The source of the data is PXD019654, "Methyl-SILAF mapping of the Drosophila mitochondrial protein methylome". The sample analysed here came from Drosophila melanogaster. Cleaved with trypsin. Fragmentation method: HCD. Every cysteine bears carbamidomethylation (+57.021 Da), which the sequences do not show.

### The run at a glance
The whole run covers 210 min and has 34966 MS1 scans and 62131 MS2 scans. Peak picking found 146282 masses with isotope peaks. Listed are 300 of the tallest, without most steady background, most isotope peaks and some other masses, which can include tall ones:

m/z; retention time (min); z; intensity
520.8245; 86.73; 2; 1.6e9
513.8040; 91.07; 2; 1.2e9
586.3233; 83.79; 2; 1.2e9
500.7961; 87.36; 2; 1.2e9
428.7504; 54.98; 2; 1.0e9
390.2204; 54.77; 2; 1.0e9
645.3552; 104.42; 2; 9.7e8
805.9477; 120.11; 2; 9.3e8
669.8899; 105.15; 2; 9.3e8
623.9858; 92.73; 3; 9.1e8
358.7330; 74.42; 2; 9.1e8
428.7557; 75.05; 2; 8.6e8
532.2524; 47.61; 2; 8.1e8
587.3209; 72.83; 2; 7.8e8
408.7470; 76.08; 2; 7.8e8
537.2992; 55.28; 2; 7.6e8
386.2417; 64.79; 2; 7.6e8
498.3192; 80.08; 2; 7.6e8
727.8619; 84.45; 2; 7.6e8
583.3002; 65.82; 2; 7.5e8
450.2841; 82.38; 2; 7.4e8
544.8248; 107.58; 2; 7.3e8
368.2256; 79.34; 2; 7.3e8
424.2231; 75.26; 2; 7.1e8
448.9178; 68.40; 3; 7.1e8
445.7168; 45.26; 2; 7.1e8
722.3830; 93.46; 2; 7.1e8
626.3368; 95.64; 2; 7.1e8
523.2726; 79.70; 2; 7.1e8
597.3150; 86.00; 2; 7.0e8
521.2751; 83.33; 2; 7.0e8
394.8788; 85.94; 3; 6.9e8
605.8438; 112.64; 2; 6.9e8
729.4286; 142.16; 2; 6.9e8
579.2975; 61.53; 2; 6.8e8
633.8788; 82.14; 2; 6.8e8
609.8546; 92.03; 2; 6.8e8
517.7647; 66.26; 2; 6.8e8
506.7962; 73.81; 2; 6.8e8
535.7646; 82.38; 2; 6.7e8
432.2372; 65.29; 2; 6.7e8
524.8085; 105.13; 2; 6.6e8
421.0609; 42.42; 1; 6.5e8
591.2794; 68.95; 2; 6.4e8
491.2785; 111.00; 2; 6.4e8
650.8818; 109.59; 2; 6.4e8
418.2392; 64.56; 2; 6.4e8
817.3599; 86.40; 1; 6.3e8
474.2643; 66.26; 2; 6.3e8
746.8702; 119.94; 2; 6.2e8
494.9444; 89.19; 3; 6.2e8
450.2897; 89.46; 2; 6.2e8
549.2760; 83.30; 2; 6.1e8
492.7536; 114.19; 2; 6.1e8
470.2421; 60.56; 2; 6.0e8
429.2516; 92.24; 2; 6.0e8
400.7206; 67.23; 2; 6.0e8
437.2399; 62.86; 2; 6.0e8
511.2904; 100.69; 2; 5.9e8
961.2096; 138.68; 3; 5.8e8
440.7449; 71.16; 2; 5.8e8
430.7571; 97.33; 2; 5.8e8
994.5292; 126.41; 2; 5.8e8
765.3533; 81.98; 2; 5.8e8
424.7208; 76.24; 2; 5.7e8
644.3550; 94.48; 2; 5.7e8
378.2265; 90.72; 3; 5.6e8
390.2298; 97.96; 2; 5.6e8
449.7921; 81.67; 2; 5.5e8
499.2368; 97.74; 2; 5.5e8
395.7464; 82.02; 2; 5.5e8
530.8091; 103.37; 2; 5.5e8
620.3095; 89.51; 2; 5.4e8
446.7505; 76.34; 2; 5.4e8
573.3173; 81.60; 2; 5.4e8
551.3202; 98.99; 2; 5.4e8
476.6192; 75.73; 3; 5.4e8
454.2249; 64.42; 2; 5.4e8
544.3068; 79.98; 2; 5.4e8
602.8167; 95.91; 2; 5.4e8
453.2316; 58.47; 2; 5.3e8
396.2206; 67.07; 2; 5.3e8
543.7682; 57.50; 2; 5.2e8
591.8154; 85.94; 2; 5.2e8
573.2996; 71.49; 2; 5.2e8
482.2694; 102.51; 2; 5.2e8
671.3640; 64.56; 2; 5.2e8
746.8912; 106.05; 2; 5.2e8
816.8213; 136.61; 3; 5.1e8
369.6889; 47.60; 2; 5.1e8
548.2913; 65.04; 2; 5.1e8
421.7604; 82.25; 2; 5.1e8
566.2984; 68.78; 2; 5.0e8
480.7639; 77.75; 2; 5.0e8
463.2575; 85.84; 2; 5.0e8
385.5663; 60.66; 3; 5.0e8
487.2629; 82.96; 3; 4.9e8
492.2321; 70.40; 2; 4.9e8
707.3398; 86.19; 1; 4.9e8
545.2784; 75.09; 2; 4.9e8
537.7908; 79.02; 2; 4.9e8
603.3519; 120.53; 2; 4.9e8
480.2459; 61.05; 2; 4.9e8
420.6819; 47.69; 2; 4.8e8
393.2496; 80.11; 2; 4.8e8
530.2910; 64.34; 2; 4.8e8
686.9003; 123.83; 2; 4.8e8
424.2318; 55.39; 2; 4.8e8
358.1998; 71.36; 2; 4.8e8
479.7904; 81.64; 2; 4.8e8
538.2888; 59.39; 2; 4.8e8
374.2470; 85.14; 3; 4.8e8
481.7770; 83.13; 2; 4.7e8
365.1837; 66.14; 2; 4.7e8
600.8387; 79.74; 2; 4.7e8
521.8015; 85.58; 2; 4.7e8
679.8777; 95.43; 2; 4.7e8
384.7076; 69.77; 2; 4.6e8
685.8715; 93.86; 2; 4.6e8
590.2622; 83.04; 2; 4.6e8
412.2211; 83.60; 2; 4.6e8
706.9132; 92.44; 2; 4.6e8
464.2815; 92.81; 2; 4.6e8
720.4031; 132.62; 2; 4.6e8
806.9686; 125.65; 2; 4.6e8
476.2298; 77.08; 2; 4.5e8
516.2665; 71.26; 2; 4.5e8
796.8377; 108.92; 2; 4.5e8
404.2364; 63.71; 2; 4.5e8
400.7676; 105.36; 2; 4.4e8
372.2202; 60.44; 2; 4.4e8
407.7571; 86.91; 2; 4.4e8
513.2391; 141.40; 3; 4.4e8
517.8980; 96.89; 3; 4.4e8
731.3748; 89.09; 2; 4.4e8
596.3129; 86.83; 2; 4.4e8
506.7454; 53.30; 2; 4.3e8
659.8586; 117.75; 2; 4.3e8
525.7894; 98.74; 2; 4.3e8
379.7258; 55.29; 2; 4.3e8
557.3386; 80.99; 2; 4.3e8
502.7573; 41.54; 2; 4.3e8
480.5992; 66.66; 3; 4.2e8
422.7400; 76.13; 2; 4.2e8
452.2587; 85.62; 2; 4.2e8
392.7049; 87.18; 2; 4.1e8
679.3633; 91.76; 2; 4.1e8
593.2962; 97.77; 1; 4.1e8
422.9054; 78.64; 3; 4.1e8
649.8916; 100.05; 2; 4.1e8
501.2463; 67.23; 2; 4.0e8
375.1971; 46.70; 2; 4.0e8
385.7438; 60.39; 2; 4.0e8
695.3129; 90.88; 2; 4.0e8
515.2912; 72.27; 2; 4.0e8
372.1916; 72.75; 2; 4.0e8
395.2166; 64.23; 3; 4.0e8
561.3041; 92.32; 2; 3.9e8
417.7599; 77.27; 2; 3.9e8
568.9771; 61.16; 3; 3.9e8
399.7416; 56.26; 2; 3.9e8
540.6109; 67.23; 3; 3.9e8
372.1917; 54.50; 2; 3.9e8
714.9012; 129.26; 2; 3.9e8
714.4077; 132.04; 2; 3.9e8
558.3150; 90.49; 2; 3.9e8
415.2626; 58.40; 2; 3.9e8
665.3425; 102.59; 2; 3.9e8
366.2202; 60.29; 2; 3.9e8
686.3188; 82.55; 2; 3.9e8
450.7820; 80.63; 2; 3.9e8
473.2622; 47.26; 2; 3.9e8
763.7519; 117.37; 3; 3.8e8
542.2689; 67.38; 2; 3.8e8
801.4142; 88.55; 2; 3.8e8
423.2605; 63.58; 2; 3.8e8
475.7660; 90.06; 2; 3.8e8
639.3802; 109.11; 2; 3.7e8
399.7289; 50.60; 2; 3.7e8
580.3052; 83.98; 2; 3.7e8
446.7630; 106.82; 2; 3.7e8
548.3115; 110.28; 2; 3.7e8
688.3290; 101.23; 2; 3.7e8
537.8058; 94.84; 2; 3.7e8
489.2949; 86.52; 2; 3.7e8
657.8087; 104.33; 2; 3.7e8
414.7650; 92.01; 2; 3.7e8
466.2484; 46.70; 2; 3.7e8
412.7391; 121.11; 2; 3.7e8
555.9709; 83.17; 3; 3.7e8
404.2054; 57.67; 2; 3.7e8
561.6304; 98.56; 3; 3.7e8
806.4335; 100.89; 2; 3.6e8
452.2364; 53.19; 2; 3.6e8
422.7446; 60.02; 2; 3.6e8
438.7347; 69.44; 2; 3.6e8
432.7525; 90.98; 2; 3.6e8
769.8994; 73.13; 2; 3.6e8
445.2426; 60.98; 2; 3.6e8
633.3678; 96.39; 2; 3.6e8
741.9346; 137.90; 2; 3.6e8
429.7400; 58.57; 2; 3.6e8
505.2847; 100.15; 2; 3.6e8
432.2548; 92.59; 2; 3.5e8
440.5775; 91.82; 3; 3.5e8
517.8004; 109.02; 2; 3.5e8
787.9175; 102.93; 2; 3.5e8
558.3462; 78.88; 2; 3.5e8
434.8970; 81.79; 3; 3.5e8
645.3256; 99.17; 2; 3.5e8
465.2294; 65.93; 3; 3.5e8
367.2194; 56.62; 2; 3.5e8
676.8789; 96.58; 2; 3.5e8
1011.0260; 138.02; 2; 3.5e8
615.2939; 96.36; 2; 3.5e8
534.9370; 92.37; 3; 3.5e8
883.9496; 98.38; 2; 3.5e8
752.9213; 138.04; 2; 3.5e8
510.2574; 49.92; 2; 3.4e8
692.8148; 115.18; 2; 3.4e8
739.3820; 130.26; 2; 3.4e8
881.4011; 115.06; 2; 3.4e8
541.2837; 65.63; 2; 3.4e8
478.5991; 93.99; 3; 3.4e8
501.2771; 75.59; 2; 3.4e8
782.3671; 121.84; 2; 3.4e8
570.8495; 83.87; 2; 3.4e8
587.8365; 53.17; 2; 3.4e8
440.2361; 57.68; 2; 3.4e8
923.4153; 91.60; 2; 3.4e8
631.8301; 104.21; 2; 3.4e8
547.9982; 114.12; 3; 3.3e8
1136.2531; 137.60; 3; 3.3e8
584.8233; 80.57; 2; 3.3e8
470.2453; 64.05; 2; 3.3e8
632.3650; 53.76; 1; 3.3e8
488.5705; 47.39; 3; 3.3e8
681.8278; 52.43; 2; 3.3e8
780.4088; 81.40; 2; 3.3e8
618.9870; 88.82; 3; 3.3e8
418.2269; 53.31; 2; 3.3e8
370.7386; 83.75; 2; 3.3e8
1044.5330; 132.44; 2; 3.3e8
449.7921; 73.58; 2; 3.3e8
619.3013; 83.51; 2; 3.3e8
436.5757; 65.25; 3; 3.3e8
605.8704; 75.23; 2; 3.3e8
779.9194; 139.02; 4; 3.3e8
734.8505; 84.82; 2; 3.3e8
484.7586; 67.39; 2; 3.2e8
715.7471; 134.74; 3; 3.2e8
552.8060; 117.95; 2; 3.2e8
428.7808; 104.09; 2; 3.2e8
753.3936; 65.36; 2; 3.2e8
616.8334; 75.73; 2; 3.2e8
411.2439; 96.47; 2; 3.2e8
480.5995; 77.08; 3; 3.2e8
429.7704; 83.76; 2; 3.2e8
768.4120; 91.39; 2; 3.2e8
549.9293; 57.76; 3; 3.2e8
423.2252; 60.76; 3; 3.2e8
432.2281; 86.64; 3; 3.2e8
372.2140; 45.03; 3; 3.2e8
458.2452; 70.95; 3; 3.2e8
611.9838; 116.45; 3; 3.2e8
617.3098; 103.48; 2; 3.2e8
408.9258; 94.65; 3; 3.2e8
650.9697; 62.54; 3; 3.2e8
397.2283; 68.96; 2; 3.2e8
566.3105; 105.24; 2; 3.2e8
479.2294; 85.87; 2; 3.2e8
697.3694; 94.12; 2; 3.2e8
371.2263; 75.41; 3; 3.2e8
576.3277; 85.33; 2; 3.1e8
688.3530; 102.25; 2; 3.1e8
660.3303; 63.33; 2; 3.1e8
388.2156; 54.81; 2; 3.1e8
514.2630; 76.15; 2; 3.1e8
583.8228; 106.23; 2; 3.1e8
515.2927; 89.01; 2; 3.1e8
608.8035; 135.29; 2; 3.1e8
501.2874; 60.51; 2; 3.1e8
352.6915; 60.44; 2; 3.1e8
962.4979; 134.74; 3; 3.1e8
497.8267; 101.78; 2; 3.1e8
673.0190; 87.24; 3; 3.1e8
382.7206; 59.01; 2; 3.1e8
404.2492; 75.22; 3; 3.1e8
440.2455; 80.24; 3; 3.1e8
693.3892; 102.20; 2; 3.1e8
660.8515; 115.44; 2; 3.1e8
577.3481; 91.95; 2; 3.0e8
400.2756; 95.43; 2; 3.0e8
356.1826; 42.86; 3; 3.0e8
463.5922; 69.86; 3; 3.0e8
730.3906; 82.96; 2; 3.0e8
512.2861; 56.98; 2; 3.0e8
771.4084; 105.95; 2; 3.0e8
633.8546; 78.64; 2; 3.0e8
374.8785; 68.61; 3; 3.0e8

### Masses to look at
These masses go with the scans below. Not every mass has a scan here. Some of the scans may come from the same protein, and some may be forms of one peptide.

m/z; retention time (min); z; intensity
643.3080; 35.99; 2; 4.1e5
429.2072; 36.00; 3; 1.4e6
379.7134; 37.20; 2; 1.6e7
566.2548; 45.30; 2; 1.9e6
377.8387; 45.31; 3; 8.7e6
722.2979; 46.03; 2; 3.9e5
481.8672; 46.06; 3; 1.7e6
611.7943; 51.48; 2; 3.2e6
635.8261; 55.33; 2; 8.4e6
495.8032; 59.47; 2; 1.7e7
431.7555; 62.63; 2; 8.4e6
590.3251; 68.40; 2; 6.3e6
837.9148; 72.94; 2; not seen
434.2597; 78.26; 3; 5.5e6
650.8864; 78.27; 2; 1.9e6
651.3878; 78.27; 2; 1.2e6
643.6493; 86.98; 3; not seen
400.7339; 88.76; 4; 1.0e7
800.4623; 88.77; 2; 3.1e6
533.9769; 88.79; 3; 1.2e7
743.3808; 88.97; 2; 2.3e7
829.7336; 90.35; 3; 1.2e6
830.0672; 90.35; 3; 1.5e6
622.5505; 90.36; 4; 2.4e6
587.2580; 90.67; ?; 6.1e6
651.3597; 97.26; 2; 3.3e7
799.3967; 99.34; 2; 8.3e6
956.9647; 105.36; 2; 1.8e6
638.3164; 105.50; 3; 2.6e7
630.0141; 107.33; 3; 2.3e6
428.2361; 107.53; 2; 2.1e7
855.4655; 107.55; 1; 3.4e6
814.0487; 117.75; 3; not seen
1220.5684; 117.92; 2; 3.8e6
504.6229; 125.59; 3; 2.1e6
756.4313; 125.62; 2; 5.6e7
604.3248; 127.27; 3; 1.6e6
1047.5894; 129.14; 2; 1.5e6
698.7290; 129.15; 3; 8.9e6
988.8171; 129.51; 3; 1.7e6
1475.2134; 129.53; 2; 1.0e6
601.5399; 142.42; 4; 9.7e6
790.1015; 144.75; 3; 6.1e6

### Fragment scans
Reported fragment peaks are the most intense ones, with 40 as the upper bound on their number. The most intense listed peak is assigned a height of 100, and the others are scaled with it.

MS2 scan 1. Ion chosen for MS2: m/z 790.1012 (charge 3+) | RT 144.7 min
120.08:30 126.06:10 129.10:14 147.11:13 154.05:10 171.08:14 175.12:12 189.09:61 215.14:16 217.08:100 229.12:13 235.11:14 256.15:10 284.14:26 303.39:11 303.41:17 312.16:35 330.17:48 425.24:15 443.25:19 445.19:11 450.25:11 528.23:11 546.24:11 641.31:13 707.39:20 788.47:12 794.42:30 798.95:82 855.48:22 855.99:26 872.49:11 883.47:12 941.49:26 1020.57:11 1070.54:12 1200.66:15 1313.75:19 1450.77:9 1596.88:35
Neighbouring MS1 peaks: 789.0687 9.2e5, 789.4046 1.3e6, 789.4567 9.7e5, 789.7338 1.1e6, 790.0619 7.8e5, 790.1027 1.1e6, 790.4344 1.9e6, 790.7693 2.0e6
Match: SELDTLIPWLEEELRGQVIK (confidence 99%)
From: Heat shock protein 75 kDa, mitochondrial (Trap1, A1Z6L9)
Peak identities: {"147.11": "y1", "1200.66": "y10", "1313.75": "y11", "1596.88": "y13", "798.95": "y13++", "855.48": "y14++", "217.08": "b2", "330.17": "b3", "445.19": "b4", "546.24": "b5", "941.49": "b16++", "129.10": "y1-H2O", "312.16": "b3-H2O", "528.23": "b5-H2O", "641.31": "b6-H2O", "189.09": "a2", "215.14": "TL internal", "229.12": "LD internal", "256.15": "PW-CO internal", "284.14": "PW internal", "443.25": "LDTL internal", "855.99": "y14++ isotope"}

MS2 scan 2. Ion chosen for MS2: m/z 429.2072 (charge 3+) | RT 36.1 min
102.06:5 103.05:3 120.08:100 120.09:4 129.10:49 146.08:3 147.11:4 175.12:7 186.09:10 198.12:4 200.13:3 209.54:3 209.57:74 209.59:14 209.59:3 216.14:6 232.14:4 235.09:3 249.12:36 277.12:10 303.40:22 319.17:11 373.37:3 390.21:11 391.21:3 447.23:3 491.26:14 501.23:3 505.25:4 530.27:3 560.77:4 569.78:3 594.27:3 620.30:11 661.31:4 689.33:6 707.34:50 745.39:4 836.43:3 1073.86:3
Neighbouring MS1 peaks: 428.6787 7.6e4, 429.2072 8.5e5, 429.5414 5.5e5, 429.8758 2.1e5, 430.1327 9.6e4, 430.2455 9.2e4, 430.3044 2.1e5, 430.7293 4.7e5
Match: FESSKSETASGR (confidence 99%)
From: Heat shock protein 75 kDa, mitochondrial (Trap1, A1Z6L9)
Peak identities: {"175.12": "y1", "232.14": "y2", "319.17": "y3", "390.21": "y4", "491.26": "y5", "620.30": "y6", "707.34": "y7", "505.25": "y10++", "569.78": "y11++", "277.12": "b2", "689.33": "y7-H2O", "560.77": "y11-H2O++", "249.12": "a2", "198.12": "SK-H2O internal", "216.14": "SK internal", "102.06": "E immonium", "120.08": "F immonium"}

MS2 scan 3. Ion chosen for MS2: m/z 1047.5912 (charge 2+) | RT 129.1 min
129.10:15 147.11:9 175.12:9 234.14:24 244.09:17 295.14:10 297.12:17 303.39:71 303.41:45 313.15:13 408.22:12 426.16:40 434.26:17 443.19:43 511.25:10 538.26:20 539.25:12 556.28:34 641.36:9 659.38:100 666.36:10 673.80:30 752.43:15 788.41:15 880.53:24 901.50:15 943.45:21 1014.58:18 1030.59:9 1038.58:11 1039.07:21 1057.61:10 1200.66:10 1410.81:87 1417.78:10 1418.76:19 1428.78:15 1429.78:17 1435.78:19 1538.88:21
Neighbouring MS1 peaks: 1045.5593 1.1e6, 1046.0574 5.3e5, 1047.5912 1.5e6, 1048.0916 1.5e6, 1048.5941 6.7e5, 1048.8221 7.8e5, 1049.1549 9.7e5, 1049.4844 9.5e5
Match: QANEIKPLWLLEPQSISK (confidence 99%)
From: Heat shock protein 75 kDa, mitochondrial (Trap1, A1Z6L9)
Peak identities: {"147.11": "y1", "234.14": "y2", "434.26": "y4", "659.38": "y6", "788.41": "y7", "901.50": "y8", "1014.58": "y9", "1200.66": "y10", "1410.81": "y12", "1538.88": "y13", "443.19": "b4", "556.28": "b5", "1435.78": "b12", "129.10": "y1-H2O", "641.36": "y6-H2O", "297.12": "b3-NH3", "426.16": "b4-NH3", "538.26": "b5-H2O", "539.25": "b5-NH3", "666.36": "b6-H2O", "1417.78": "b12-H2O", "1418.76": "b12-NH3", "1038.58": "precursor-H2O++", "1039.07": "precursor-NH3++", "244.09": "NE internal", "295.14": "PQS-H2O internal", "313.15": "PQS internal", "752.43": "PLWLLE internal"}

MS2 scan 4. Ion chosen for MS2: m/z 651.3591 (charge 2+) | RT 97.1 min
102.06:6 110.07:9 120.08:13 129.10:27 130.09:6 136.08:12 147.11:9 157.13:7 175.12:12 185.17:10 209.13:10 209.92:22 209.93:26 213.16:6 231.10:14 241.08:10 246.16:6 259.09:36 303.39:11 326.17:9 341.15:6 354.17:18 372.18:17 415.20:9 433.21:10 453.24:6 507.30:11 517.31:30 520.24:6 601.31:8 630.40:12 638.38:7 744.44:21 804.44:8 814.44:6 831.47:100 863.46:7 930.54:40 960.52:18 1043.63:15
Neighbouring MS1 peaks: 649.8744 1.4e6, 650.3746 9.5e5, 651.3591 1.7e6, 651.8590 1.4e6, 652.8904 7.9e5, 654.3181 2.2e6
Match: EELVSNLGTIAR (confidence 99%)
From: Heat shock protein 75 kDa, mitochondrial (Trap1, A1Z6L9)
Peak identities: {"175.12": "y1", "246.16": "y2", "517.31": "y5", "630.40": "y6", "744.44": "y7", "831.47": "y8", "930.54": "y9", "1043.63": "y10", "259.09": "b2", "372.18": "b3", "814.44": "y8-NH3", "241.08": "b2-H2O", "354.17": "b3-H2O", "453.24": "b4-H2O", "102.06": "a1", "231.10": "a2", "185.17": "LV-CO internal", "213.16": "LV internal"}

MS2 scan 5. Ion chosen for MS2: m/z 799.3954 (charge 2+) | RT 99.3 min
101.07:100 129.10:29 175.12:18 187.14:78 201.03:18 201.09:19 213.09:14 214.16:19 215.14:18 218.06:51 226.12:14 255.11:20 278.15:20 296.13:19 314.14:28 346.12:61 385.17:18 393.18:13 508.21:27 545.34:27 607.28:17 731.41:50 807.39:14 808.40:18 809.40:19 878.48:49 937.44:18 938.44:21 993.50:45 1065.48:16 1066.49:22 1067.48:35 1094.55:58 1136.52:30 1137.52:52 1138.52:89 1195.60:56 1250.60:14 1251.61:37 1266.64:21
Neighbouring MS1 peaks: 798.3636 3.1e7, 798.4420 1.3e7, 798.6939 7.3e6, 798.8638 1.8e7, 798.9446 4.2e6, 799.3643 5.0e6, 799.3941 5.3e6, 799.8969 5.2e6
Match: ETTATTDFGEGSLLR (confidence 99%)
From: Heat shock protein 75 kDa, mitochondrial (Trap1, A1Z6L9)
Peak identities: {"175.12": "y1", "545.34": "y5", "731.41": "y7", "878.48": "y8", "993.50": "y9", "1094.55": "y10", "1195.60": "y11", "1266.64": "y12", "213.09": "b2-H2O", "314.14": "b3-H2O", "385.17": "b4-H2O"}
Likely co-fragmented peptide: GCQIAEESLVDDMK/2 at m/z 797.86, with b2 218.06, y2 278.15, b3 346.12, y3 393.18, y4 508.21, y5 607.28, y7 807.39, y9 1065.48, y10 1136.52

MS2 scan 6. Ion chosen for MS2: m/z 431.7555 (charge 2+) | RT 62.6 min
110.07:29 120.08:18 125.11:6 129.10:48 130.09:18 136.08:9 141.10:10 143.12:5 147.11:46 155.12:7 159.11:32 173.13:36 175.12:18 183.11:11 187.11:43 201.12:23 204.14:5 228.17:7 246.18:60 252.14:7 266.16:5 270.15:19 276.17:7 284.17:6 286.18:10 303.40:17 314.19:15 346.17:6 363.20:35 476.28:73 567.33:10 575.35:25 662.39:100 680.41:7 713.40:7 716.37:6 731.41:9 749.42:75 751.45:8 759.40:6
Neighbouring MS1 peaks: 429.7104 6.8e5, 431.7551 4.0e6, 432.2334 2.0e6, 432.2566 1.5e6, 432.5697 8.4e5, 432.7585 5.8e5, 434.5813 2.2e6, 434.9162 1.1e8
Match: LSSVISTR (confidence 99%)
From: Heat shock protein 75 kDa, mitochondrial (Trap1, A1Z6L9)
Peak identities: {"175.12": "y1", "276.17": "y2", "363.20": "y3", "476.28": "y4", "575.35": "y5", "662.39": "y6", "749.42": "y7", "201.12": "b2", "346.17": "y3-NH3", "731.41": "y7-H2O", "183.11": "b2-H2O", "270.15": "b3-H2O", "173.13": "a2", "159.11": "SV-CO internal", "187.11": "SV internal"}

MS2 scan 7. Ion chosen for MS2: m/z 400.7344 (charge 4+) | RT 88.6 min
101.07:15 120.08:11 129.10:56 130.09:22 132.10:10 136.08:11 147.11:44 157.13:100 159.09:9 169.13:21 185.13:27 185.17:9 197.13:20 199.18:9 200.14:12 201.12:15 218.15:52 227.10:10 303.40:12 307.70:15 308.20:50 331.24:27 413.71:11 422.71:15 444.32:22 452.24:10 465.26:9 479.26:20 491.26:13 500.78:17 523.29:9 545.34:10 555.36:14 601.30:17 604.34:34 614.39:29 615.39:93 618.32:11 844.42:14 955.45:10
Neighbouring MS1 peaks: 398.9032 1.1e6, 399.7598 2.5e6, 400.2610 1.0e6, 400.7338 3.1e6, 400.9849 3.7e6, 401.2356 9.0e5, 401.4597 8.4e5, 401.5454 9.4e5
Match: LRESDKDLAQLIAK (confidence 99%)
From: Heat shock protein 75 kDa, mitochondrial (Trap1, A1Z6L9)
Peak identities: {"147.11": "y1", "218.15": "y2", "331.24": "y3", "444.32": "y4", "601.30": "b5", "844.42": "b7", "422.71": "b7++", "479.26": "b8++", "129.10": "y1-H2O", "130.09": "y1-NH3", "200.14": "y2-H2O", "201.12": "y2-NH3", "555.36": "y5-NH3", "413.71": "b7-H2O++", "101.07": "Q immonium"}

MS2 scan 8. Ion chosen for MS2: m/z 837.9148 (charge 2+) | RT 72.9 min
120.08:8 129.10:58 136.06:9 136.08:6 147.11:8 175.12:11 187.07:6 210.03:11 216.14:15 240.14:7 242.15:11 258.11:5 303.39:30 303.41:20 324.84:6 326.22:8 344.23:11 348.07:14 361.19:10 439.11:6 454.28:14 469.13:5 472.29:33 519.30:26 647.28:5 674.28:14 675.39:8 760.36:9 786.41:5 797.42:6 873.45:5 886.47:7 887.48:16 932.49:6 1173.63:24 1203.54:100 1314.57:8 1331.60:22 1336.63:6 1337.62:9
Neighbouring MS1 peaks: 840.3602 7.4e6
Match: SKKQPEEYEAFYR (confidence 90%)
From: Heat shock protein 75 kDa, mitochondrial (Trap1, A1Z6L9)
Peak identities: {"175.12": "y1", "1203.54": "y9", "1331.60": "y10", "216.14": "b2", "344.23": "b3", "472.29": "b4", "1314.57": "y10-NH3", "326.22": "b3-H2O", "454.28": "b4-H2O", "120.08": "F immonium", "136.08": "Y immonium"}

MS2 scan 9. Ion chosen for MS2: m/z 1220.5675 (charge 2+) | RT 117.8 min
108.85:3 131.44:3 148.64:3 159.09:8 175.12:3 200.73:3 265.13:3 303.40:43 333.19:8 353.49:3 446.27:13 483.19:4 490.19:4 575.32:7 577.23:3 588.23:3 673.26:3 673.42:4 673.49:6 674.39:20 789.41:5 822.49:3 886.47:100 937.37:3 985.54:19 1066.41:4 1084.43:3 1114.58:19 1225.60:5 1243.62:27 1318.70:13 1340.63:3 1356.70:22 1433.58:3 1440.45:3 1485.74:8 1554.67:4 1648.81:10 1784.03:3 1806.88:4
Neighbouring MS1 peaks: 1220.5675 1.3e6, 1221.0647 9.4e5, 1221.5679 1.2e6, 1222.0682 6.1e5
Match: WSTDGSGTYEIEEVPDVELGTR (confidence 99%)
From: Heat shock protein 75 kDa, mitochondrial (Trap1, A1Z6L9)
Peak identities: {"175.12": "y1", "333.19": "y3", "446.27": "y4", "575.32": "y5", "674.39": "y6", "789.41": "y7", "886.47": "y8", "985.54": "y9", "1114.58": "y10", "1243.62": "y11", "1356.70": "y12", "1485.74": "y13", "1648.81": "y14", "1806.88": "y16", "490.19": "b4", "1084.43": "b10", "1554.67": "b14", "1225.60": "y11-H2O", "673.26": "b7-H2O", "937.37": "b9-H2O", "1066.41": "b10-H2O", "159.09": "W immonium"}

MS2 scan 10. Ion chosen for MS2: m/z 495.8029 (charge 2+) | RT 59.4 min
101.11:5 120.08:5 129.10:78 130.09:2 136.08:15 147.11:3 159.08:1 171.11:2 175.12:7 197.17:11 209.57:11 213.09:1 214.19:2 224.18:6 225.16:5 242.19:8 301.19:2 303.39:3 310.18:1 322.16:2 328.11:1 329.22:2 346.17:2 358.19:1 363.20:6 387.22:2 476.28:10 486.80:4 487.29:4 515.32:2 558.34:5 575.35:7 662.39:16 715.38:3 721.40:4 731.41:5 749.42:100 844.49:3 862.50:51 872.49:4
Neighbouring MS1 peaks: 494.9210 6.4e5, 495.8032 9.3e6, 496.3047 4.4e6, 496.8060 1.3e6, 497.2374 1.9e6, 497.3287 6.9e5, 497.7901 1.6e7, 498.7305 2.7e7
Compared with scan 6, this peptide measures about 128.09 Da heavier. Shared peaks include scan 6's y1, y3, y4, y5, y6 and y7. Moved by the same mass: scan 6's b2 to 329.22 (b3 here).
Match: KLSSVISTR (confidence 99%)
From: Heat shock protein 75 kDa, mitochondrial (Trap1, A1Z6L9)
Peak identities: {"175.12": "y1", "363.20": "y3", "476.28": "y4", "575.35": "y5", "662.39": "y6", "749.42": "y7", "862.50": "y8", "242.19": "b2", "329.22": "b3", "515.32": "b5", "346.17": "y3-NH3", "731.41": "y7-H2O", "844.49": "y8-H2O", "224.18": "b2-H2O", "225.16": "b2-NH3", "101.11": "a1", "214.19": "a2", "486.80": "precursor-H2O++", "487.29": "precursor-NH3++", "387.22": "LSSV internal"}

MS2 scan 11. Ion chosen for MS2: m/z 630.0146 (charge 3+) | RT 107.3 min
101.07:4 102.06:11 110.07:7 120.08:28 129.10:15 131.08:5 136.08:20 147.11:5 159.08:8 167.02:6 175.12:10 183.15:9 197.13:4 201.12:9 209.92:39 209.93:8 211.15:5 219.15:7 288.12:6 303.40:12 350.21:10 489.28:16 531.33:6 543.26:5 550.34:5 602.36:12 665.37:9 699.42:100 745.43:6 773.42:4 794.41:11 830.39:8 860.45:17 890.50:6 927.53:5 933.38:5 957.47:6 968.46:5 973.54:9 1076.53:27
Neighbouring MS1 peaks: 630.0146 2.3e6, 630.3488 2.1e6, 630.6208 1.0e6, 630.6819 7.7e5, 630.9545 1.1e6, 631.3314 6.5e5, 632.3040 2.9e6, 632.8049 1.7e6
Match: FVKGVVDSEDIPLNLSR (confidence 99%)
From: Heat shock protein 75 kDa, mitochondrial (Trap1, A1Z6L9)
Peak identities: {"175.12": "y1", "489.28": "y4", "602.36": "y5", "699.42": "y6", "350.21": "y6++", "927.53": "y8", "531.33": "b5", "745.43": "b7", "1076.53": "b10", "219.15": "a2", "183.15": "IP-CO internal", "201.12": "LS internal", "211.15": "IP internal", "102.06": "E immonium", "120.08": "F immonium"}
Likely co-fragmented peptide: HEYLTCEYEDYVLR/3 at m/z 630.62, with b4 543.26, y4 550.34, y5 665.37, y6 794.41, b7 933.38, y7 957.47

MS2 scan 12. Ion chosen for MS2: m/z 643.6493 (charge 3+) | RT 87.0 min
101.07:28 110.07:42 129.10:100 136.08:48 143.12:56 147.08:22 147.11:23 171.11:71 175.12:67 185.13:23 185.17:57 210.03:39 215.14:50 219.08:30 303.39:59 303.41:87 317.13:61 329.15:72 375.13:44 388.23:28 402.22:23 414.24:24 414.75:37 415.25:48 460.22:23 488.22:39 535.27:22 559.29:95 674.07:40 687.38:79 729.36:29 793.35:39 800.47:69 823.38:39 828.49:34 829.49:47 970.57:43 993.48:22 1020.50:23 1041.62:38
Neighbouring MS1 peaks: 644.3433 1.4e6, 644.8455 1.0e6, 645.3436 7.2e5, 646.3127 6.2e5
Match: LDTHPCVITVEEM[Oxidation]AAAR (confidence 90%)
From: Heat shock protein 75 kDa, mitochondrial (Trap1, A1Z6L9)
Peak identities: {"175.12": "y1", "388.23": "y4", "535.27": "y5", "793.35": "y7", "993.48": "y9", "823.38": "b7", "729.36": "y7-CH4SO", "110.07": "H immonium"}
Likely co-fragmented peptide: DMAGLLKPESAR/2 at m/z 644.34, with b4 375.13, b5 488.22, y5 559.29, y6 687.38, y7 800.47, y9 970.57

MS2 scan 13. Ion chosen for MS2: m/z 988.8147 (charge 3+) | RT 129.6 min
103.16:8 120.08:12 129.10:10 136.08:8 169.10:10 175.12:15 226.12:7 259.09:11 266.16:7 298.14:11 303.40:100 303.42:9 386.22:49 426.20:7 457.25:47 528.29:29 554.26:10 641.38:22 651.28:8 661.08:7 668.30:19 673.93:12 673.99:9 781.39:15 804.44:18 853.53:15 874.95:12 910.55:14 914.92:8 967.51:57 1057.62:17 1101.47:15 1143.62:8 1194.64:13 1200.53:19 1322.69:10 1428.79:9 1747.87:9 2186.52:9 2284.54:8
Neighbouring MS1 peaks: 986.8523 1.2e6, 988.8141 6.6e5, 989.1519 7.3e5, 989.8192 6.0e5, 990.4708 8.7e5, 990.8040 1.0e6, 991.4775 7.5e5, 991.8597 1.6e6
Match: MSLEEYYNAVP[Oxidation]AEQQNIYYLAAPNR with an M+1 precursor (confidence 75%); else M[Oxidation]SLEEYYNAVPAEQQNIYYLAAPNR with an M+1 precursor (confidence 10%)
From: Heat shock protein 75 kDa, mitochondrial (Trap1, A1Z6L9)
Peak identities, taking the likeliest candidate: {"175.12": "y1", "386.22": "y3", "457.25": "y4", "528.29": "y5", "641.38": "y6", "804.44": "y7", "967.51": "y8", "1194.64": "y10", "1322.69": "y11", "1101.47": "b9", "1200.53": "b10", "781.39": "y13-H2O++", "169.10": "AP internal", "259.09": "EE internal", "136.08": "Y immonium"}

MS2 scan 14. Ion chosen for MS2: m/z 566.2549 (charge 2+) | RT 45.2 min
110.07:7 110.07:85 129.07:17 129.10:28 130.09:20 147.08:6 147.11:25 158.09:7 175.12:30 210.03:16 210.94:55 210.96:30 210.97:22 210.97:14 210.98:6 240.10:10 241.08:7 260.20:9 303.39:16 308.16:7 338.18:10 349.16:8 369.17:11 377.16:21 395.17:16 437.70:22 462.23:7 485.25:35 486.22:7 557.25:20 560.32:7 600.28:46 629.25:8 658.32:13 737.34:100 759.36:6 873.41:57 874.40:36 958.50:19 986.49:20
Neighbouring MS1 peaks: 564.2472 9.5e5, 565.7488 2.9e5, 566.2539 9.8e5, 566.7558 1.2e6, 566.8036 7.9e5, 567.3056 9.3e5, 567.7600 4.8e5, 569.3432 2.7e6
Match: EQHHDFYR (confidence 99%)
From: Heat shock protein 75 kDa, mitochondrial (Trap1, A1Z6L9)
Peak identities: {"175.12": "y1", "338.18": "y2", "485.25": "y3", "600.28": "y4", "737.34": "y5", "369.17": "y5++", "874.40": "y6", "437.70": "y6++", "395.17": "b3", "158.09": "y1-NH3", "240.10": "b2-H2O", "241.08": "b2-NH3", "377.16": "b3-H2O", "629.25": "b5-H2O", "557.25": "precursor-H2O++", "110.07": "H immonium"}

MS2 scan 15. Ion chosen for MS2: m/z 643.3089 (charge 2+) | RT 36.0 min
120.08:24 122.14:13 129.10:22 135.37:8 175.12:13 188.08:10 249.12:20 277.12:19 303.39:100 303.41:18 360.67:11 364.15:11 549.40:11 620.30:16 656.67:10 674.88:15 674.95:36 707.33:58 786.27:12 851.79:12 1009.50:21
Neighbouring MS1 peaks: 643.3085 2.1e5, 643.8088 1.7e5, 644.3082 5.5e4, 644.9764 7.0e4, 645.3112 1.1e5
The same neutral mass as scan 2, in a different charge state and at about the same time. The peaks in common include that scan's b2, y1, y6 and y7.
Match: FESSKSETASGR (confidence 90%)
From: Heat shock protein 75 kDa, mitochondrial (Trap1, A1Z6L9)
Peak identities: {"175.12": "y1", "620.30": "y6", "707.33": "y7", "1009.50": "y10", "277.12": "b2", "364.15": "b3", "249.12": "a2", "120.08": "F immonium"}

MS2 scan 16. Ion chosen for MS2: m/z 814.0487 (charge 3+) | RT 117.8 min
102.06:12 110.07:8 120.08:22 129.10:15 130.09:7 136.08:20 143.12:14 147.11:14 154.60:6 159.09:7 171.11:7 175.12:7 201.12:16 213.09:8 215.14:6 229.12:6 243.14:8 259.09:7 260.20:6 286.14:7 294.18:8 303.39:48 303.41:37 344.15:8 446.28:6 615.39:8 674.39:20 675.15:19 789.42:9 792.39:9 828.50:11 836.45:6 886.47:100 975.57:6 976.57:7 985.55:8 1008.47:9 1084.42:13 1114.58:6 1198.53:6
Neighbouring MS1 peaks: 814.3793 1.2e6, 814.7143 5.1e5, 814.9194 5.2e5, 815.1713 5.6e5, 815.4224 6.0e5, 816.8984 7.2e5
The same neutral mass as scan 9, in a different charge state and at about the same time. The peaks in common include scan 9's b10, y1, y4, y6, y7, y8, y9 and y10.
Match: WSTDGSGTYEIEEVPDVELGTR (confidence 90%)
From: Heat shock protein 75 kDa, mitochondrial (Trap1, A1Z6L9)
Peak identities: {"175.12": "y1", "446.28": "y4", "674.39": "y6", "789.42": "y7", "886.47": "y8", "985.55": "y9", "1114.58": "y10", "1084.42": "b10", "344.15": "DVE internal", "102.06": "E immonium", "136.08": "Y immonium", "159.09": "W immonium"}

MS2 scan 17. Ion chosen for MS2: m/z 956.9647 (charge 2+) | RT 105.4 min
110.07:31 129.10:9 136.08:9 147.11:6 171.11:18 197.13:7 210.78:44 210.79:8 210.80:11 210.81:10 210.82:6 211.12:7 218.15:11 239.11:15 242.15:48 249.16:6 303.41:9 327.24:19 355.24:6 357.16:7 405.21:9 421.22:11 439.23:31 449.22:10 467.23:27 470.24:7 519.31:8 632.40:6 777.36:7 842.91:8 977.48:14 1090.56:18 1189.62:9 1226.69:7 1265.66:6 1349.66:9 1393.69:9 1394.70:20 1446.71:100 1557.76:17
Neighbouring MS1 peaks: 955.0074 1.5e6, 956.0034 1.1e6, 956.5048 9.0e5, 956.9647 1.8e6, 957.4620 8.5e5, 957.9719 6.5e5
Match: LDTHPCVITVEEMAAAR (confidence 90%)
From: Heat shock protein 75 kDa, mitochondrial (Trap1, A1Z6L9)
Peak identities: {"777.36": "y7", "977.48": "y9", "1090.56": "y10", "1189.62": "y11", "1349.66": "y12", "1446.71": "y13", "842.91": "y15++", "467.23": "b4", "449.22": "b4-H2O", "439.23": "a4", "357.16": "PCV internal", "470.24": "PCVI internal", "110.07": "H immonium"}

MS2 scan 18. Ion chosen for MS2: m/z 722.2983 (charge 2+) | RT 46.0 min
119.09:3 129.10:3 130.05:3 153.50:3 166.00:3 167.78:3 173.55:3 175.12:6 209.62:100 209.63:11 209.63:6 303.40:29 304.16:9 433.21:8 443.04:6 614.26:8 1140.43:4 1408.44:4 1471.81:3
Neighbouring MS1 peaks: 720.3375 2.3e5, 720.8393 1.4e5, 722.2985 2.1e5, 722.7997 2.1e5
Match: TDCREYADEER (confidence 90%)
From: Heat shock protein 75 kDa, mitochondrial (Trap1, A1Z6L9)
Peak identities: {"175.12": "y1", "304.16": "y2", "433.21": "y3", "614.26": "y9++", "1140.43": "b9"}

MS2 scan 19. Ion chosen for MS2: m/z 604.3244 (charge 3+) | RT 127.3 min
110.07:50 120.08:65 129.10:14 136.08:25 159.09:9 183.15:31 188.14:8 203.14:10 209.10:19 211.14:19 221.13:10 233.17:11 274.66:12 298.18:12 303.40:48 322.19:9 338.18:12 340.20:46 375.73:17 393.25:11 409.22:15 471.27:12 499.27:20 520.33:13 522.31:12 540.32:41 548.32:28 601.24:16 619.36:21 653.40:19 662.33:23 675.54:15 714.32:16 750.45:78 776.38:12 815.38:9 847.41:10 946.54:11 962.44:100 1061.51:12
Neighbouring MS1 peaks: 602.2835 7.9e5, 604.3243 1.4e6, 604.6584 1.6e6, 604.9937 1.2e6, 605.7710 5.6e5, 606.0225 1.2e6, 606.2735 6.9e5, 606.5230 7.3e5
Match: FTLHYNADVPLSIHAL (confidence 99%)
From: Heat shock protein 75 kDa, mitochondrial (Trap1, A1Z6L9)
Peak identities: {"203.14": "y2", "340.20": "y3", "540.32": "y5", "653.40": "y6", "750.45": "y7", "375.73": "y7++", "499.27": "b4", "662.33": "b5", "776.38": "b6", "847.41": "b7", "962.44": "b8", "1061.51": "b9", "322.19": "y3-H2O", "522.31": "y5-H2O", "946.54": "y9-H2O", "221.13": "a2", "471.27": "a4", "183.15": "PL-CO internal", "209.10": "HA internal", "211.14": "PL internal", "298.18": "PLS internal", "338.18": "SIH internal", "409.22": "SIHA internal", "548.32": "PLSIH internal", "619.36": "PLSIHA internal", "110.07": "H immonium", "120.08": "F immonium", "136.08": "Y immonium"}

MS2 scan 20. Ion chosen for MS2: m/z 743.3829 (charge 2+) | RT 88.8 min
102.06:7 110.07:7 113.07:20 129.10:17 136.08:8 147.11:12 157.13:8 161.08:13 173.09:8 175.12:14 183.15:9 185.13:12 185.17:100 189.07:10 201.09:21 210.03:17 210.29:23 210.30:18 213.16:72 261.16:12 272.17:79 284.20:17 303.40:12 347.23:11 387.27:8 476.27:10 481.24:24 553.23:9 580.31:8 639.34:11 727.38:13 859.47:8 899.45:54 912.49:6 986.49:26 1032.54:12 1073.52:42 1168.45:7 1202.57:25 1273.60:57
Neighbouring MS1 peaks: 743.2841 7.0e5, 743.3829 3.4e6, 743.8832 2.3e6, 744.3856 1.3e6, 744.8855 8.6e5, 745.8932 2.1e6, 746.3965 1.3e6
Match: VLAESSPYYESLK (confidence 99%)
From: Heat shock protein 75 kDa, mitochondrial (Trap1, A1Z6L9)
Peak identities: {"147.11": "y1", "347.23": "y3", "476.27": "y4", "639.34": "y5", "899.45": "y7", "986.49": "y8", "1073.52": "y9", "1202.57": "y10", "1273.60": "y11", "213.16": "b2", "284.20": "b3", "129.10": "y1-H2O", "185.17": "a2", "157.13": "LA-CO internal", "173.09": "AE-CO internal", "185.13": "LA internal", "201.09": "AE internal", "553.23": "PYYE internal", "102.06": "E immonium", "136.08": "Y immonium"}

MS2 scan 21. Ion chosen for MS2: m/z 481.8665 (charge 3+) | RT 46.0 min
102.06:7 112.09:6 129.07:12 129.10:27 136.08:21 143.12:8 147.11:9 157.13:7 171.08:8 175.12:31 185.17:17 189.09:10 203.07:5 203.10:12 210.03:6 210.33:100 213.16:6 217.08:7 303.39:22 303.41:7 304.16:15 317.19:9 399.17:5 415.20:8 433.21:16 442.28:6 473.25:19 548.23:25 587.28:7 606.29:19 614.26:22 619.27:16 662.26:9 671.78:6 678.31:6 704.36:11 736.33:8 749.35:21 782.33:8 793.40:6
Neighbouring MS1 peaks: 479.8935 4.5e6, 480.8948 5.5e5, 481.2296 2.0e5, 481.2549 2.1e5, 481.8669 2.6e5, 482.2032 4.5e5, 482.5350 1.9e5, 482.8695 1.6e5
The same neutral mass as scan 18, in a different charge state and at about the same time. Shared peaks include scan 18's y1, y2, y3 and y9++.
Match: TDCREYADEER (confidence 99%)
From: Heat shock protein 75 kDa, mitochondrial (Trap1, A1Z6L9)
Peak identities: {"175.12": "y1", "304.16": "y2", "433.21": "y3", "548.23": "y4", "619.27": "y5", "782.33": "y6", "614.26": "y9++", "671.78": "y10++", "217.08": "b2", "662.26": "b5", "415.20": "y3-H2O", "189.09": "a2", "102.06": "E immonium", "112.09": "R-NH3 immonium", "136.08": "Y immonium"}

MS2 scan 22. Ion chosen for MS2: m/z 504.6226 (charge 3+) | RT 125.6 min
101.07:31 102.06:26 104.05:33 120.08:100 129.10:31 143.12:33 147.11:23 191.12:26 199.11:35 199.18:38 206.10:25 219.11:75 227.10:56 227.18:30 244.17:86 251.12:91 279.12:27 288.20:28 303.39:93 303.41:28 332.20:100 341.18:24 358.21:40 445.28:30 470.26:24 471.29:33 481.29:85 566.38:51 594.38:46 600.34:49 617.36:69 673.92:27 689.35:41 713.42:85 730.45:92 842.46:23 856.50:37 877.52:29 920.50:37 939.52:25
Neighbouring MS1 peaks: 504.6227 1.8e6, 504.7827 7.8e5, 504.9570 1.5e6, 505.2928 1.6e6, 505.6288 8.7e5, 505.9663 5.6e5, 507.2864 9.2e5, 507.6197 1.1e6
Match: FALLQPELEINPK (confidence 99%)
From: Heat shock protein 75 kDa, mitochondrial (Trap1, A1Z6L9)
Peak identities: {"147.11": "y1", "244.17": "y2", "358.21": "y3", "471.29": "y4", "600.34": "y5", "713.42": "y6", "842.46": "y7", "939.52": "y8", "470.26": "y8++", "219.11": "b2", "332.20": "b3", "445.28": "b4", "129.10": "y1-H2O", "341.18": "y3-NH3", "191.12": "a2", "101.07": "Q immonium", "102.06": "E immonium", "120.08": "F immonium"}

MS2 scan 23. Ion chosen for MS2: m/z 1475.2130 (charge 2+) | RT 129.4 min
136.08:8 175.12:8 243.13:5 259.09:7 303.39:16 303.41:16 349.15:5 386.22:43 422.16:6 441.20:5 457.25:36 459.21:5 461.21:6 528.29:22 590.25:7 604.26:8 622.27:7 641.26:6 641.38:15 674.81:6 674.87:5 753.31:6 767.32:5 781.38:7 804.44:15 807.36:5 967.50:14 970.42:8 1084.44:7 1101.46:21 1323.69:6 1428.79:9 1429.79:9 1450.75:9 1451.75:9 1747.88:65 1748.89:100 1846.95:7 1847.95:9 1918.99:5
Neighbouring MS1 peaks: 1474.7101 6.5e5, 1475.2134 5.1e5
Match: MSLEEYYNAVPAEQQNIYYLAAPNR with an M+2 precursor (confidence 98%)
From: Heat shock protein 75 kDa, mitochondrial (Trap1, A1Z6L9)
Peak identities: {"175.12": "y1", "386.22": "y3", "457.25": "y4", "528.29": "y5", "641.38": "y6", "804.44": "y7", "967.50": "y8", "1450.75": "y12", "1747.88": "y15", "1846.95": "y16", "461.21": "b4", "590.25": "b5", "753.31": "b6", "1101.46": "b9", "1084.44": "b9-NH3", "243.13": "LE internal", "259.09": "EE internal", "349.15": "YNA internal", "422.16": "EEY internal", "459.21": "SLEE internal", "136.08": "Y immonium", "1451.75": "y12 isotope", "1748.89": "y15 isotope", "1847.95": "y16 isotope"}

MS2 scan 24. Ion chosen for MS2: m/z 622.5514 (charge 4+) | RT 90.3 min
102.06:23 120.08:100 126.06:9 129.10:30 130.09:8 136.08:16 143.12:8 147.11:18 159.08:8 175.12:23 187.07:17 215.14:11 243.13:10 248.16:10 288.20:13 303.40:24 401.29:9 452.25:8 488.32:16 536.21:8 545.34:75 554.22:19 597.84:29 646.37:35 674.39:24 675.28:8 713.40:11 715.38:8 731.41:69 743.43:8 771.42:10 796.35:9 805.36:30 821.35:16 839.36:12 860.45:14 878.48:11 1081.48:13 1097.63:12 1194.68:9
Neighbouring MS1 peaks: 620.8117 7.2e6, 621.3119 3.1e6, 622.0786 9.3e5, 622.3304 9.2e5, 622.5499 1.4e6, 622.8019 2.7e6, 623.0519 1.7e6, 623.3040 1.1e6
Compared with scan 5, this peptide measures about 889.40 Da heavier. Shared peaks include that scan's y1, y5, y7 and y8.
Match: EMREESKETTATTDFGEGSLLR (confidence 90%)
From: Heat shock protein 75 kDa, mitochondrial (Trap1, A1Z6L9)
Peak identities: {"175.12": "y1", "288.20": "y2", "401.29": "y3", "488.32": "y4", "545.34": "y5", "674.39": "y6", "731.41": "y7", "878.48": "y8", "675.28": "b5", "805.36": "b14++", "713.40": "y7-H2O", "796.35": "b14-H2O++", "102.06": "a1", "159.08": "GE-CO internal", "187.07": "GE internal", "120.08": "F immonium"}

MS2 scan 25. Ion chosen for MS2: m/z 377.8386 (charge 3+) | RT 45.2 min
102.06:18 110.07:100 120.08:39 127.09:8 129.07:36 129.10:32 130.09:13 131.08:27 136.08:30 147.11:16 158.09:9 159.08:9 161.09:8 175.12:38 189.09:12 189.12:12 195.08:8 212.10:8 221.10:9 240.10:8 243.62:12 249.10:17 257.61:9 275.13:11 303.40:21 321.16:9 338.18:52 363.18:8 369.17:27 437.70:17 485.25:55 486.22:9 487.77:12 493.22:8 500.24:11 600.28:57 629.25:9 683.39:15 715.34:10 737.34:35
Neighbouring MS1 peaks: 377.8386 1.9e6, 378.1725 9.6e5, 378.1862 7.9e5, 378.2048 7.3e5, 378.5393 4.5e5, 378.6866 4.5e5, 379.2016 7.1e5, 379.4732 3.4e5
The same neutral mass as scan 14, in a different charge state and at about the same time. Recurring here: scan 14's y1, y2, y3, y4, y5, y5++ and y6++.
Match: EQHHDFYR (confidence 99%)
From: Heat shock protein 75 kDa, mitochondrial (Trap1, A1Z6L9)
Peak identities: {"175.12": "y1", "338.18": "y2", "485.25": "y3", "600.28": "y4", "737.34": "y5", "369.17": "y5++", "437.70": "y6++", "158.09": "y1-NH3", "321.16": "y2-NH3", "493.22": "y7-NH3++", "240.10": "b2-H2O", "257.61": "b4-H2O++", "629.25": "b5-H2O", "102.06": "a1", "275.13": "HH internal", "110.07": "H immonium", "120.08": "F immonium", "136.08": "Y immonium"}

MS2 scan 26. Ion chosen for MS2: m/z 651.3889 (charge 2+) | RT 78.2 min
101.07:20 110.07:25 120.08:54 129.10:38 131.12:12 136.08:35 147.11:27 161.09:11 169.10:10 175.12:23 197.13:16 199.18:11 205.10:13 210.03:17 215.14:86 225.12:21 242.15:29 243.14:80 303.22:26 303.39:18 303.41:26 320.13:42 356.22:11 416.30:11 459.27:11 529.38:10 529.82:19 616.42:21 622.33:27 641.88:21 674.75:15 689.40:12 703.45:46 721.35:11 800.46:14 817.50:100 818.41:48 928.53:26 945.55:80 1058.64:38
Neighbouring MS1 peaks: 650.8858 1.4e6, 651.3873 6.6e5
Match: ELLQNSSLIRK with an M+1 precursor (confidence 99%)
From: Heat shock protein 75 kDa, mitochondrial (Trap1, A1Z6L9)
Peak identities: {"147.11": "y1", "303.22": "y2", "416.30": "y3", "529.38": "y4", "616.42": "y5", "703.45": "y6", "817.50": "y7", "945.55": "y8", "1058.64": "y9", "529.82": "y9++", "243.14": "b2", "356.22": "b3", "129.10": "y1-H2O", "800.46": "y7-NH3", "928.53": "y8-NH3", "225.12": "b2-H2O", "215.14": "a2", "641.88": "precursor-H2O++", "242.15": "LQ internal", "101.07": "Q immonium"}

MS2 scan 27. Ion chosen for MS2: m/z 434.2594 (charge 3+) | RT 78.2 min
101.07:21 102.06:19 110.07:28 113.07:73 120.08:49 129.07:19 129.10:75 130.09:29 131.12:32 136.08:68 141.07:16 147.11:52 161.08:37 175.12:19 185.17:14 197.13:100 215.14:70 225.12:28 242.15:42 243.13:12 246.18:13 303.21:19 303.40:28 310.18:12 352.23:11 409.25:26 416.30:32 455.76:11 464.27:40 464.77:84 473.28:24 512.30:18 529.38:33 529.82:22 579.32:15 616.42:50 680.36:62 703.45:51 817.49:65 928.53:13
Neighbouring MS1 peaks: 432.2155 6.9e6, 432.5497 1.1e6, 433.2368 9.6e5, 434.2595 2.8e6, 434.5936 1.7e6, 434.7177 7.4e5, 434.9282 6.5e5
Match: ELLQNSSLIRK (confidence 99%)
From: Heat shock protein 75 kDa, mitochondrial (Trap1, A1Z6L9)
Peak identities: {"147.11": "y1", "303.21": "y2", "416.30": "y3", "529.38": "y4", "616.42": "y5", "703.45": "y6", "352.23": "y6++", "817.49": "y7", "409.25": "y7++", "473.28": "y8++", "529.82": "y9++", "243.13": "b2", "129.10": "y1-H2O", "130.09": "y1-NH3", "928.53": "y8-NH3", "464.27": "y8-H2O++", "464.77": "y8-NH3++", "225.12": "b2-H2O", "102.06": "a1", "215.14": "a2", "242.15": "LQ internal", "101.07": "Q immonium"}

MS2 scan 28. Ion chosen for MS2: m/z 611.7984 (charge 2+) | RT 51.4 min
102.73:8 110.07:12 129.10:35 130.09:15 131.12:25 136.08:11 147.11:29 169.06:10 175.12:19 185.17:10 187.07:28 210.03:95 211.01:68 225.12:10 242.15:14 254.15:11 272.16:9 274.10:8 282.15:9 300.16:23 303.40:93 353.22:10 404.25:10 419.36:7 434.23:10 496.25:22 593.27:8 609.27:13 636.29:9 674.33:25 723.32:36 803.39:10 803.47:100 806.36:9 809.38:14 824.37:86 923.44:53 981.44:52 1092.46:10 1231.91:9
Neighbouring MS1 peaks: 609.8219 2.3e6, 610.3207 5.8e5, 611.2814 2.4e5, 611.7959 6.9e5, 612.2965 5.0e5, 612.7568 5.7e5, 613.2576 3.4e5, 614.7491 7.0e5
Match: EGIVTSSDASEK (confidence 99%)
From: Heat shock protein 75 kDa, mitochondrial (Trap1, A1Z6L9)
Peak identities: {"147.11": "y1", "434.23": "y4", "636.29": "y6", "723.32": "y7", "824.37": "y8", "923.44": "y9", "187.07": "b2", "300.16": "b3", "674.33": "b7", "129.10": "y1-H2O", "130.09": "y1-NH3", "806.36": "y8-H2O", "169.06": "b2-H2O", "282.15": "b3-H2O", "272.16": "a3", "274.10": "SDA internal"}

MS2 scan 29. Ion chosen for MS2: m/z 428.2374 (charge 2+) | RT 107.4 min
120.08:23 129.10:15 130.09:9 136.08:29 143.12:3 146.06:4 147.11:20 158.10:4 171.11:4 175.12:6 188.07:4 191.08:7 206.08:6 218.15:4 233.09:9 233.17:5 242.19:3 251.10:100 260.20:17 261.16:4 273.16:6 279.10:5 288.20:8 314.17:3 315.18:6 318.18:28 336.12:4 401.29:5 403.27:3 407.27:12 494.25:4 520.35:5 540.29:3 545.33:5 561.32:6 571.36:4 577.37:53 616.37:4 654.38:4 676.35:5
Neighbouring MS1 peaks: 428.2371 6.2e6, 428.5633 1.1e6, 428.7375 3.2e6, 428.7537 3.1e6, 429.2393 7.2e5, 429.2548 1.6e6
Match: DYGLFLK (confidence 99%)
From: Heat shock protein 75 kDa, mitochondrial (Trap1, A1Z6L9)
Peak identities: {"147.11": "y1", "260.20": "y2", "407.27": "y3", "520.35": "y4", "577.37": "y5", "279.10": "b2", "336.12": "b3", "129.10": "y1-H2O", "130.09": "y1-NH3", "242.19": "y2-H2O", "251.10": "a2", "143.12": "GL-CO internal", "171.11": "GL internal", "233.17": "LF-CO internal", "261.16": "LF internal", "318.18": "GLF internal", "120.08": "F immonium", "136.08": "Y immonium"}
Likely co-fragmented peptide: KMAYLDCILR/3 at m/z 428.23, with y1 175.12, y2 288.20, y3 401.29, b4 494.25, y4 561.32, y5 676.35

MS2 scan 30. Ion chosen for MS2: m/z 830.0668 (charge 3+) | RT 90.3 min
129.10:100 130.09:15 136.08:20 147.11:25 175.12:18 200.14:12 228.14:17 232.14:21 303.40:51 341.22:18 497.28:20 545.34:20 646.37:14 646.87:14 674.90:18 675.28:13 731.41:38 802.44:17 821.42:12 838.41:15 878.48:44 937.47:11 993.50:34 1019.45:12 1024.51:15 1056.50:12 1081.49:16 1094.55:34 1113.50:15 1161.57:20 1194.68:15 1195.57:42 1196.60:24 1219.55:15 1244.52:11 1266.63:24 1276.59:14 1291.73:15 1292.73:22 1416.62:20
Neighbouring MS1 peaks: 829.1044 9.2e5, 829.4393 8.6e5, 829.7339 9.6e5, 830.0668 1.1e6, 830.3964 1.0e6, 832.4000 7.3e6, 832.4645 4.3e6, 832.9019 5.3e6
Match: EMREESKETTATTDFGEGSLLR with an M+1 precursor (confidence 90%)
From: Heat shock protein 75 kDa, mitochondrial (Trap1, A1Z6L9)
Peak identities: {"175.12": "y1", "545.34": "y5", "731.41": "y7", "878.48": "y8", "993.50": "y9", "1094.55": "y10", "1266.63": "y12", "675.28": "b5", "1019.45": "b8"}

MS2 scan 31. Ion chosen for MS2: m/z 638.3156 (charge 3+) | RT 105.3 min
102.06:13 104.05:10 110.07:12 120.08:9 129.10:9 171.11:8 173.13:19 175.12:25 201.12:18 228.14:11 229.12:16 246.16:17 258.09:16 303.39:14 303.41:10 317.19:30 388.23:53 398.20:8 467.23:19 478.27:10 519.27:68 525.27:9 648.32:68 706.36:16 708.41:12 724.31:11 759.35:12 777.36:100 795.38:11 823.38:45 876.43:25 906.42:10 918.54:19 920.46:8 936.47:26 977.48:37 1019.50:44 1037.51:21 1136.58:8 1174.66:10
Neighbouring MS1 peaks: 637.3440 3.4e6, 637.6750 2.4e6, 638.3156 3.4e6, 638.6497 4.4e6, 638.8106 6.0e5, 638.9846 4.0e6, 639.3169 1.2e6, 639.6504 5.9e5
Same neutral mass as scan 17, in a different charge state and at about the same time. The peaks in common include scan 17's b4, y7 and y9.
Match: LDTHPCVITVEEMAAAR (confidence 99%)
From: Heat shock protein 75 kDa, mitochondrial (Trap1, A1Z6L9)
Peak identities: {"175.12": "y1", "246.16": "y2", "317.19": "y3", "388.23": "y4", "519.27": "y5", "648.32": "y6", "777.36": "y7", "876.43": "y8", "977.48": "y9", "229.12": "b2", "467.23": "b4", "724.31": "b6", "823.38": "b7", "936.47": "b8", "1037.51": "b9", "1136.58": "b10", "759.35": "y7-H2O", "1019.50": "b9-H2O", "201.12": "a2", "795.38": "a7", "258.09": "PC internal", "102.06": "E immonium", "104.05": "M immonium", "110.07": "H immonium"}

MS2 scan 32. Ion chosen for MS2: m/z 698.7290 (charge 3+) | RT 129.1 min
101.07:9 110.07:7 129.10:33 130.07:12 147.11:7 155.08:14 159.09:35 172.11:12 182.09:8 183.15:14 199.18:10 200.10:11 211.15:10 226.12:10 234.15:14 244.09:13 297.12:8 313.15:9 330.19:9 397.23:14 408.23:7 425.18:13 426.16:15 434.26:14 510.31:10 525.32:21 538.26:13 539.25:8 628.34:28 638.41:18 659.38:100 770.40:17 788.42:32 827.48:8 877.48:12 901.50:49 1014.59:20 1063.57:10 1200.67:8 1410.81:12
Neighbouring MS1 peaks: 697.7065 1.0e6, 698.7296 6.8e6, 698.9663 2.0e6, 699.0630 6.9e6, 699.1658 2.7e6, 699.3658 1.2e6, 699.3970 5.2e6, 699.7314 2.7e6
Same neutral mass as scan 3, at another charge and at about the same time. Shared peaks include scan 3's y2, y4, y6, y7, y8, y9, y10 and y12.
Match: QANEIKPLWLLEPQSISK (confidence 99%)
From: Heat shock protein 75 kDa, mitochondrial (Trap1, A1Z6L9)
Peak identities: {"147.11": "y1", "234.15": "y2", "434.26": "y4", "659.38": "y6", "330.19": "y6++", "788.42": "y7", "901.50": "y8", "1014.59": "y9", "1200.67": "y10", "1410.81": "y12", "200.10": "b2", "129.10": "y1-H2O", "770.40": "y7-H2O", "182.09": "b2-H2O", "297.12": "b3-NH3", "425.18": "b4-H2O", "426.16": "b4-NH3", "538.26": "b5-H2O", "539.25": "b5-NH3", "877.48": "b8-NH3", "1063.57": "b9-NH3", "101.07": "a1", "172.11": "a2", "183.15": "PL-CO internal", "211.15": "PL internal", "226.12": "PQ internal", "244.09": "NE internal", "313.15": "PQS internal", "397.23": "PLW internal", "510.31": "PLWL internal", "525.32": "KPLW internal", "159.09": "W immonium"}

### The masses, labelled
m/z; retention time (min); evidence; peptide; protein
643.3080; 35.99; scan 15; FESSKSETASGR; Trap1
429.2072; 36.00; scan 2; FESSKSETASGR; Trap1
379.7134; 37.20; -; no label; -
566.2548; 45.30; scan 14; EQHHDFYR; Trap1
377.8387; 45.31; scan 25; EQHHDFYR; Trap1
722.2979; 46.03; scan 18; TDCREYADEER; Trap1
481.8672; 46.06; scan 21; TDCREYADEER; Trap1
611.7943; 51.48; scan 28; EGIVTSSDASEK; Trap1
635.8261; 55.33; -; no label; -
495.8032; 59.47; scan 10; KLSSVISTR; Trap1
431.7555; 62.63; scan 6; LSSVISTR; Trap1
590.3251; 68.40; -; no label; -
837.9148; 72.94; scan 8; SKKQPEEYEAFYR; Trap1
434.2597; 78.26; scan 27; ELLQNSSLIRK; Trap1
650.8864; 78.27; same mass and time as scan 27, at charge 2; ELLQNSSLIRK; Trap1
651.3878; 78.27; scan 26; ELLQNSSLIRK with an M+1 precursor; Trap1
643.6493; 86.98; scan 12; LDTHPCVITVEEM[Oxidation]AAAR; Trap1
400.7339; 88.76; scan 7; LRESDKDLAQLIAK; Trap1
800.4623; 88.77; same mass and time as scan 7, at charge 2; LRESDKDLAQLIAK; Trap1
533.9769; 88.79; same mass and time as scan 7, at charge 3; LRESDKDLAQLIAK; Trap1
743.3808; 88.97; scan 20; VLAESSPYYESLK; Trap1
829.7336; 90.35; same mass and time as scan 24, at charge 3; EMREESKETTATTDFGEGSLLR; Trap1
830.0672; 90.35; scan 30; EMREESKETTATTDFGEGSLLR with an M+1 precursor; Trap1
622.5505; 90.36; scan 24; EMREESKETTATTDFGEGSLLR; Trap1
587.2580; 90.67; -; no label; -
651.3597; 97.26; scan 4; EELVSNLGTIAR; Trap1
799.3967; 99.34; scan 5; ETTATTDFGEGSLLR; Trap1
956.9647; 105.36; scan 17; LDTHPCVITVEEMAAAR; Trap1
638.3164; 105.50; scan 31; LDTHPCVITVEEMAAAR; Trap1
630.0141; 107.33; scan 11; FVKGVVDSEDIPLNLSR; Trap1
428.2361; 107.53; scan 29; DYGLFLK; Trap1
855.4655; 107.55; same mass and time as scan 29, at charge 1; DYGLFLK; Trap1
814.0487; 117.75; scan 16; WSTDGSGTYEIEEVPDVELGTR; Trap1
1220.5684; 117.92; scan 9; WSTDGSGTYEIEEVPDVELGTR; Trap1
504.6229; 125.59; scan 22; FALLQPELEINPK; Trap1
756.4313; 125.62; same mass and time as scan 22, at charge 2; FALLQPELEINPK; Trap1
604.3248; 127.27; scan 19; FTLHYNADVPLSIHAL; Trap1
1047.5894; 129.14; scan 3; QANEIKPLWLLEPQSISK; Trap1
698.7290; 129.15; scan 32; QANEIKPLWLLEPQSISK; Trap1
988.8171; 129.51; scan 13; MSLEEYYNAVP[Oxidation]AEQQNIYYLAAPNR with an M+1 precursor (site uncertain); Trap1
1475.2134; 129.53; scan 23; MSLEEYYNAVPAEQQNIYYLAAPNR with an M+2 precursor; Trap1
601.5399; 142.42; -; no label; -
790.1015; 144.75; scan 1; SELDTLIPWLEEELRGQVIK; Trap1

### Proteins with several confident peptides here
- Scans 1, 2, 3, 4, 5, 6, 7, 8, 9, 10, 11, 12, 13, 14, 15, 16, 17, 18, 19, 20, 21, 22, 23, 24, 25, 26, 27, 28, 29, 30, 31 and 32: 22 peptides of Heat shock protein 75 kDa, mitochondrial (Trap1, A1Z6L9). These scans cover residues 149-160, 219-240, 247-257, 279-304, 315-330, 374-409, 418-449, 458-507, 542-583, 590-606, 622-634 and 644-657 of its 691 residues.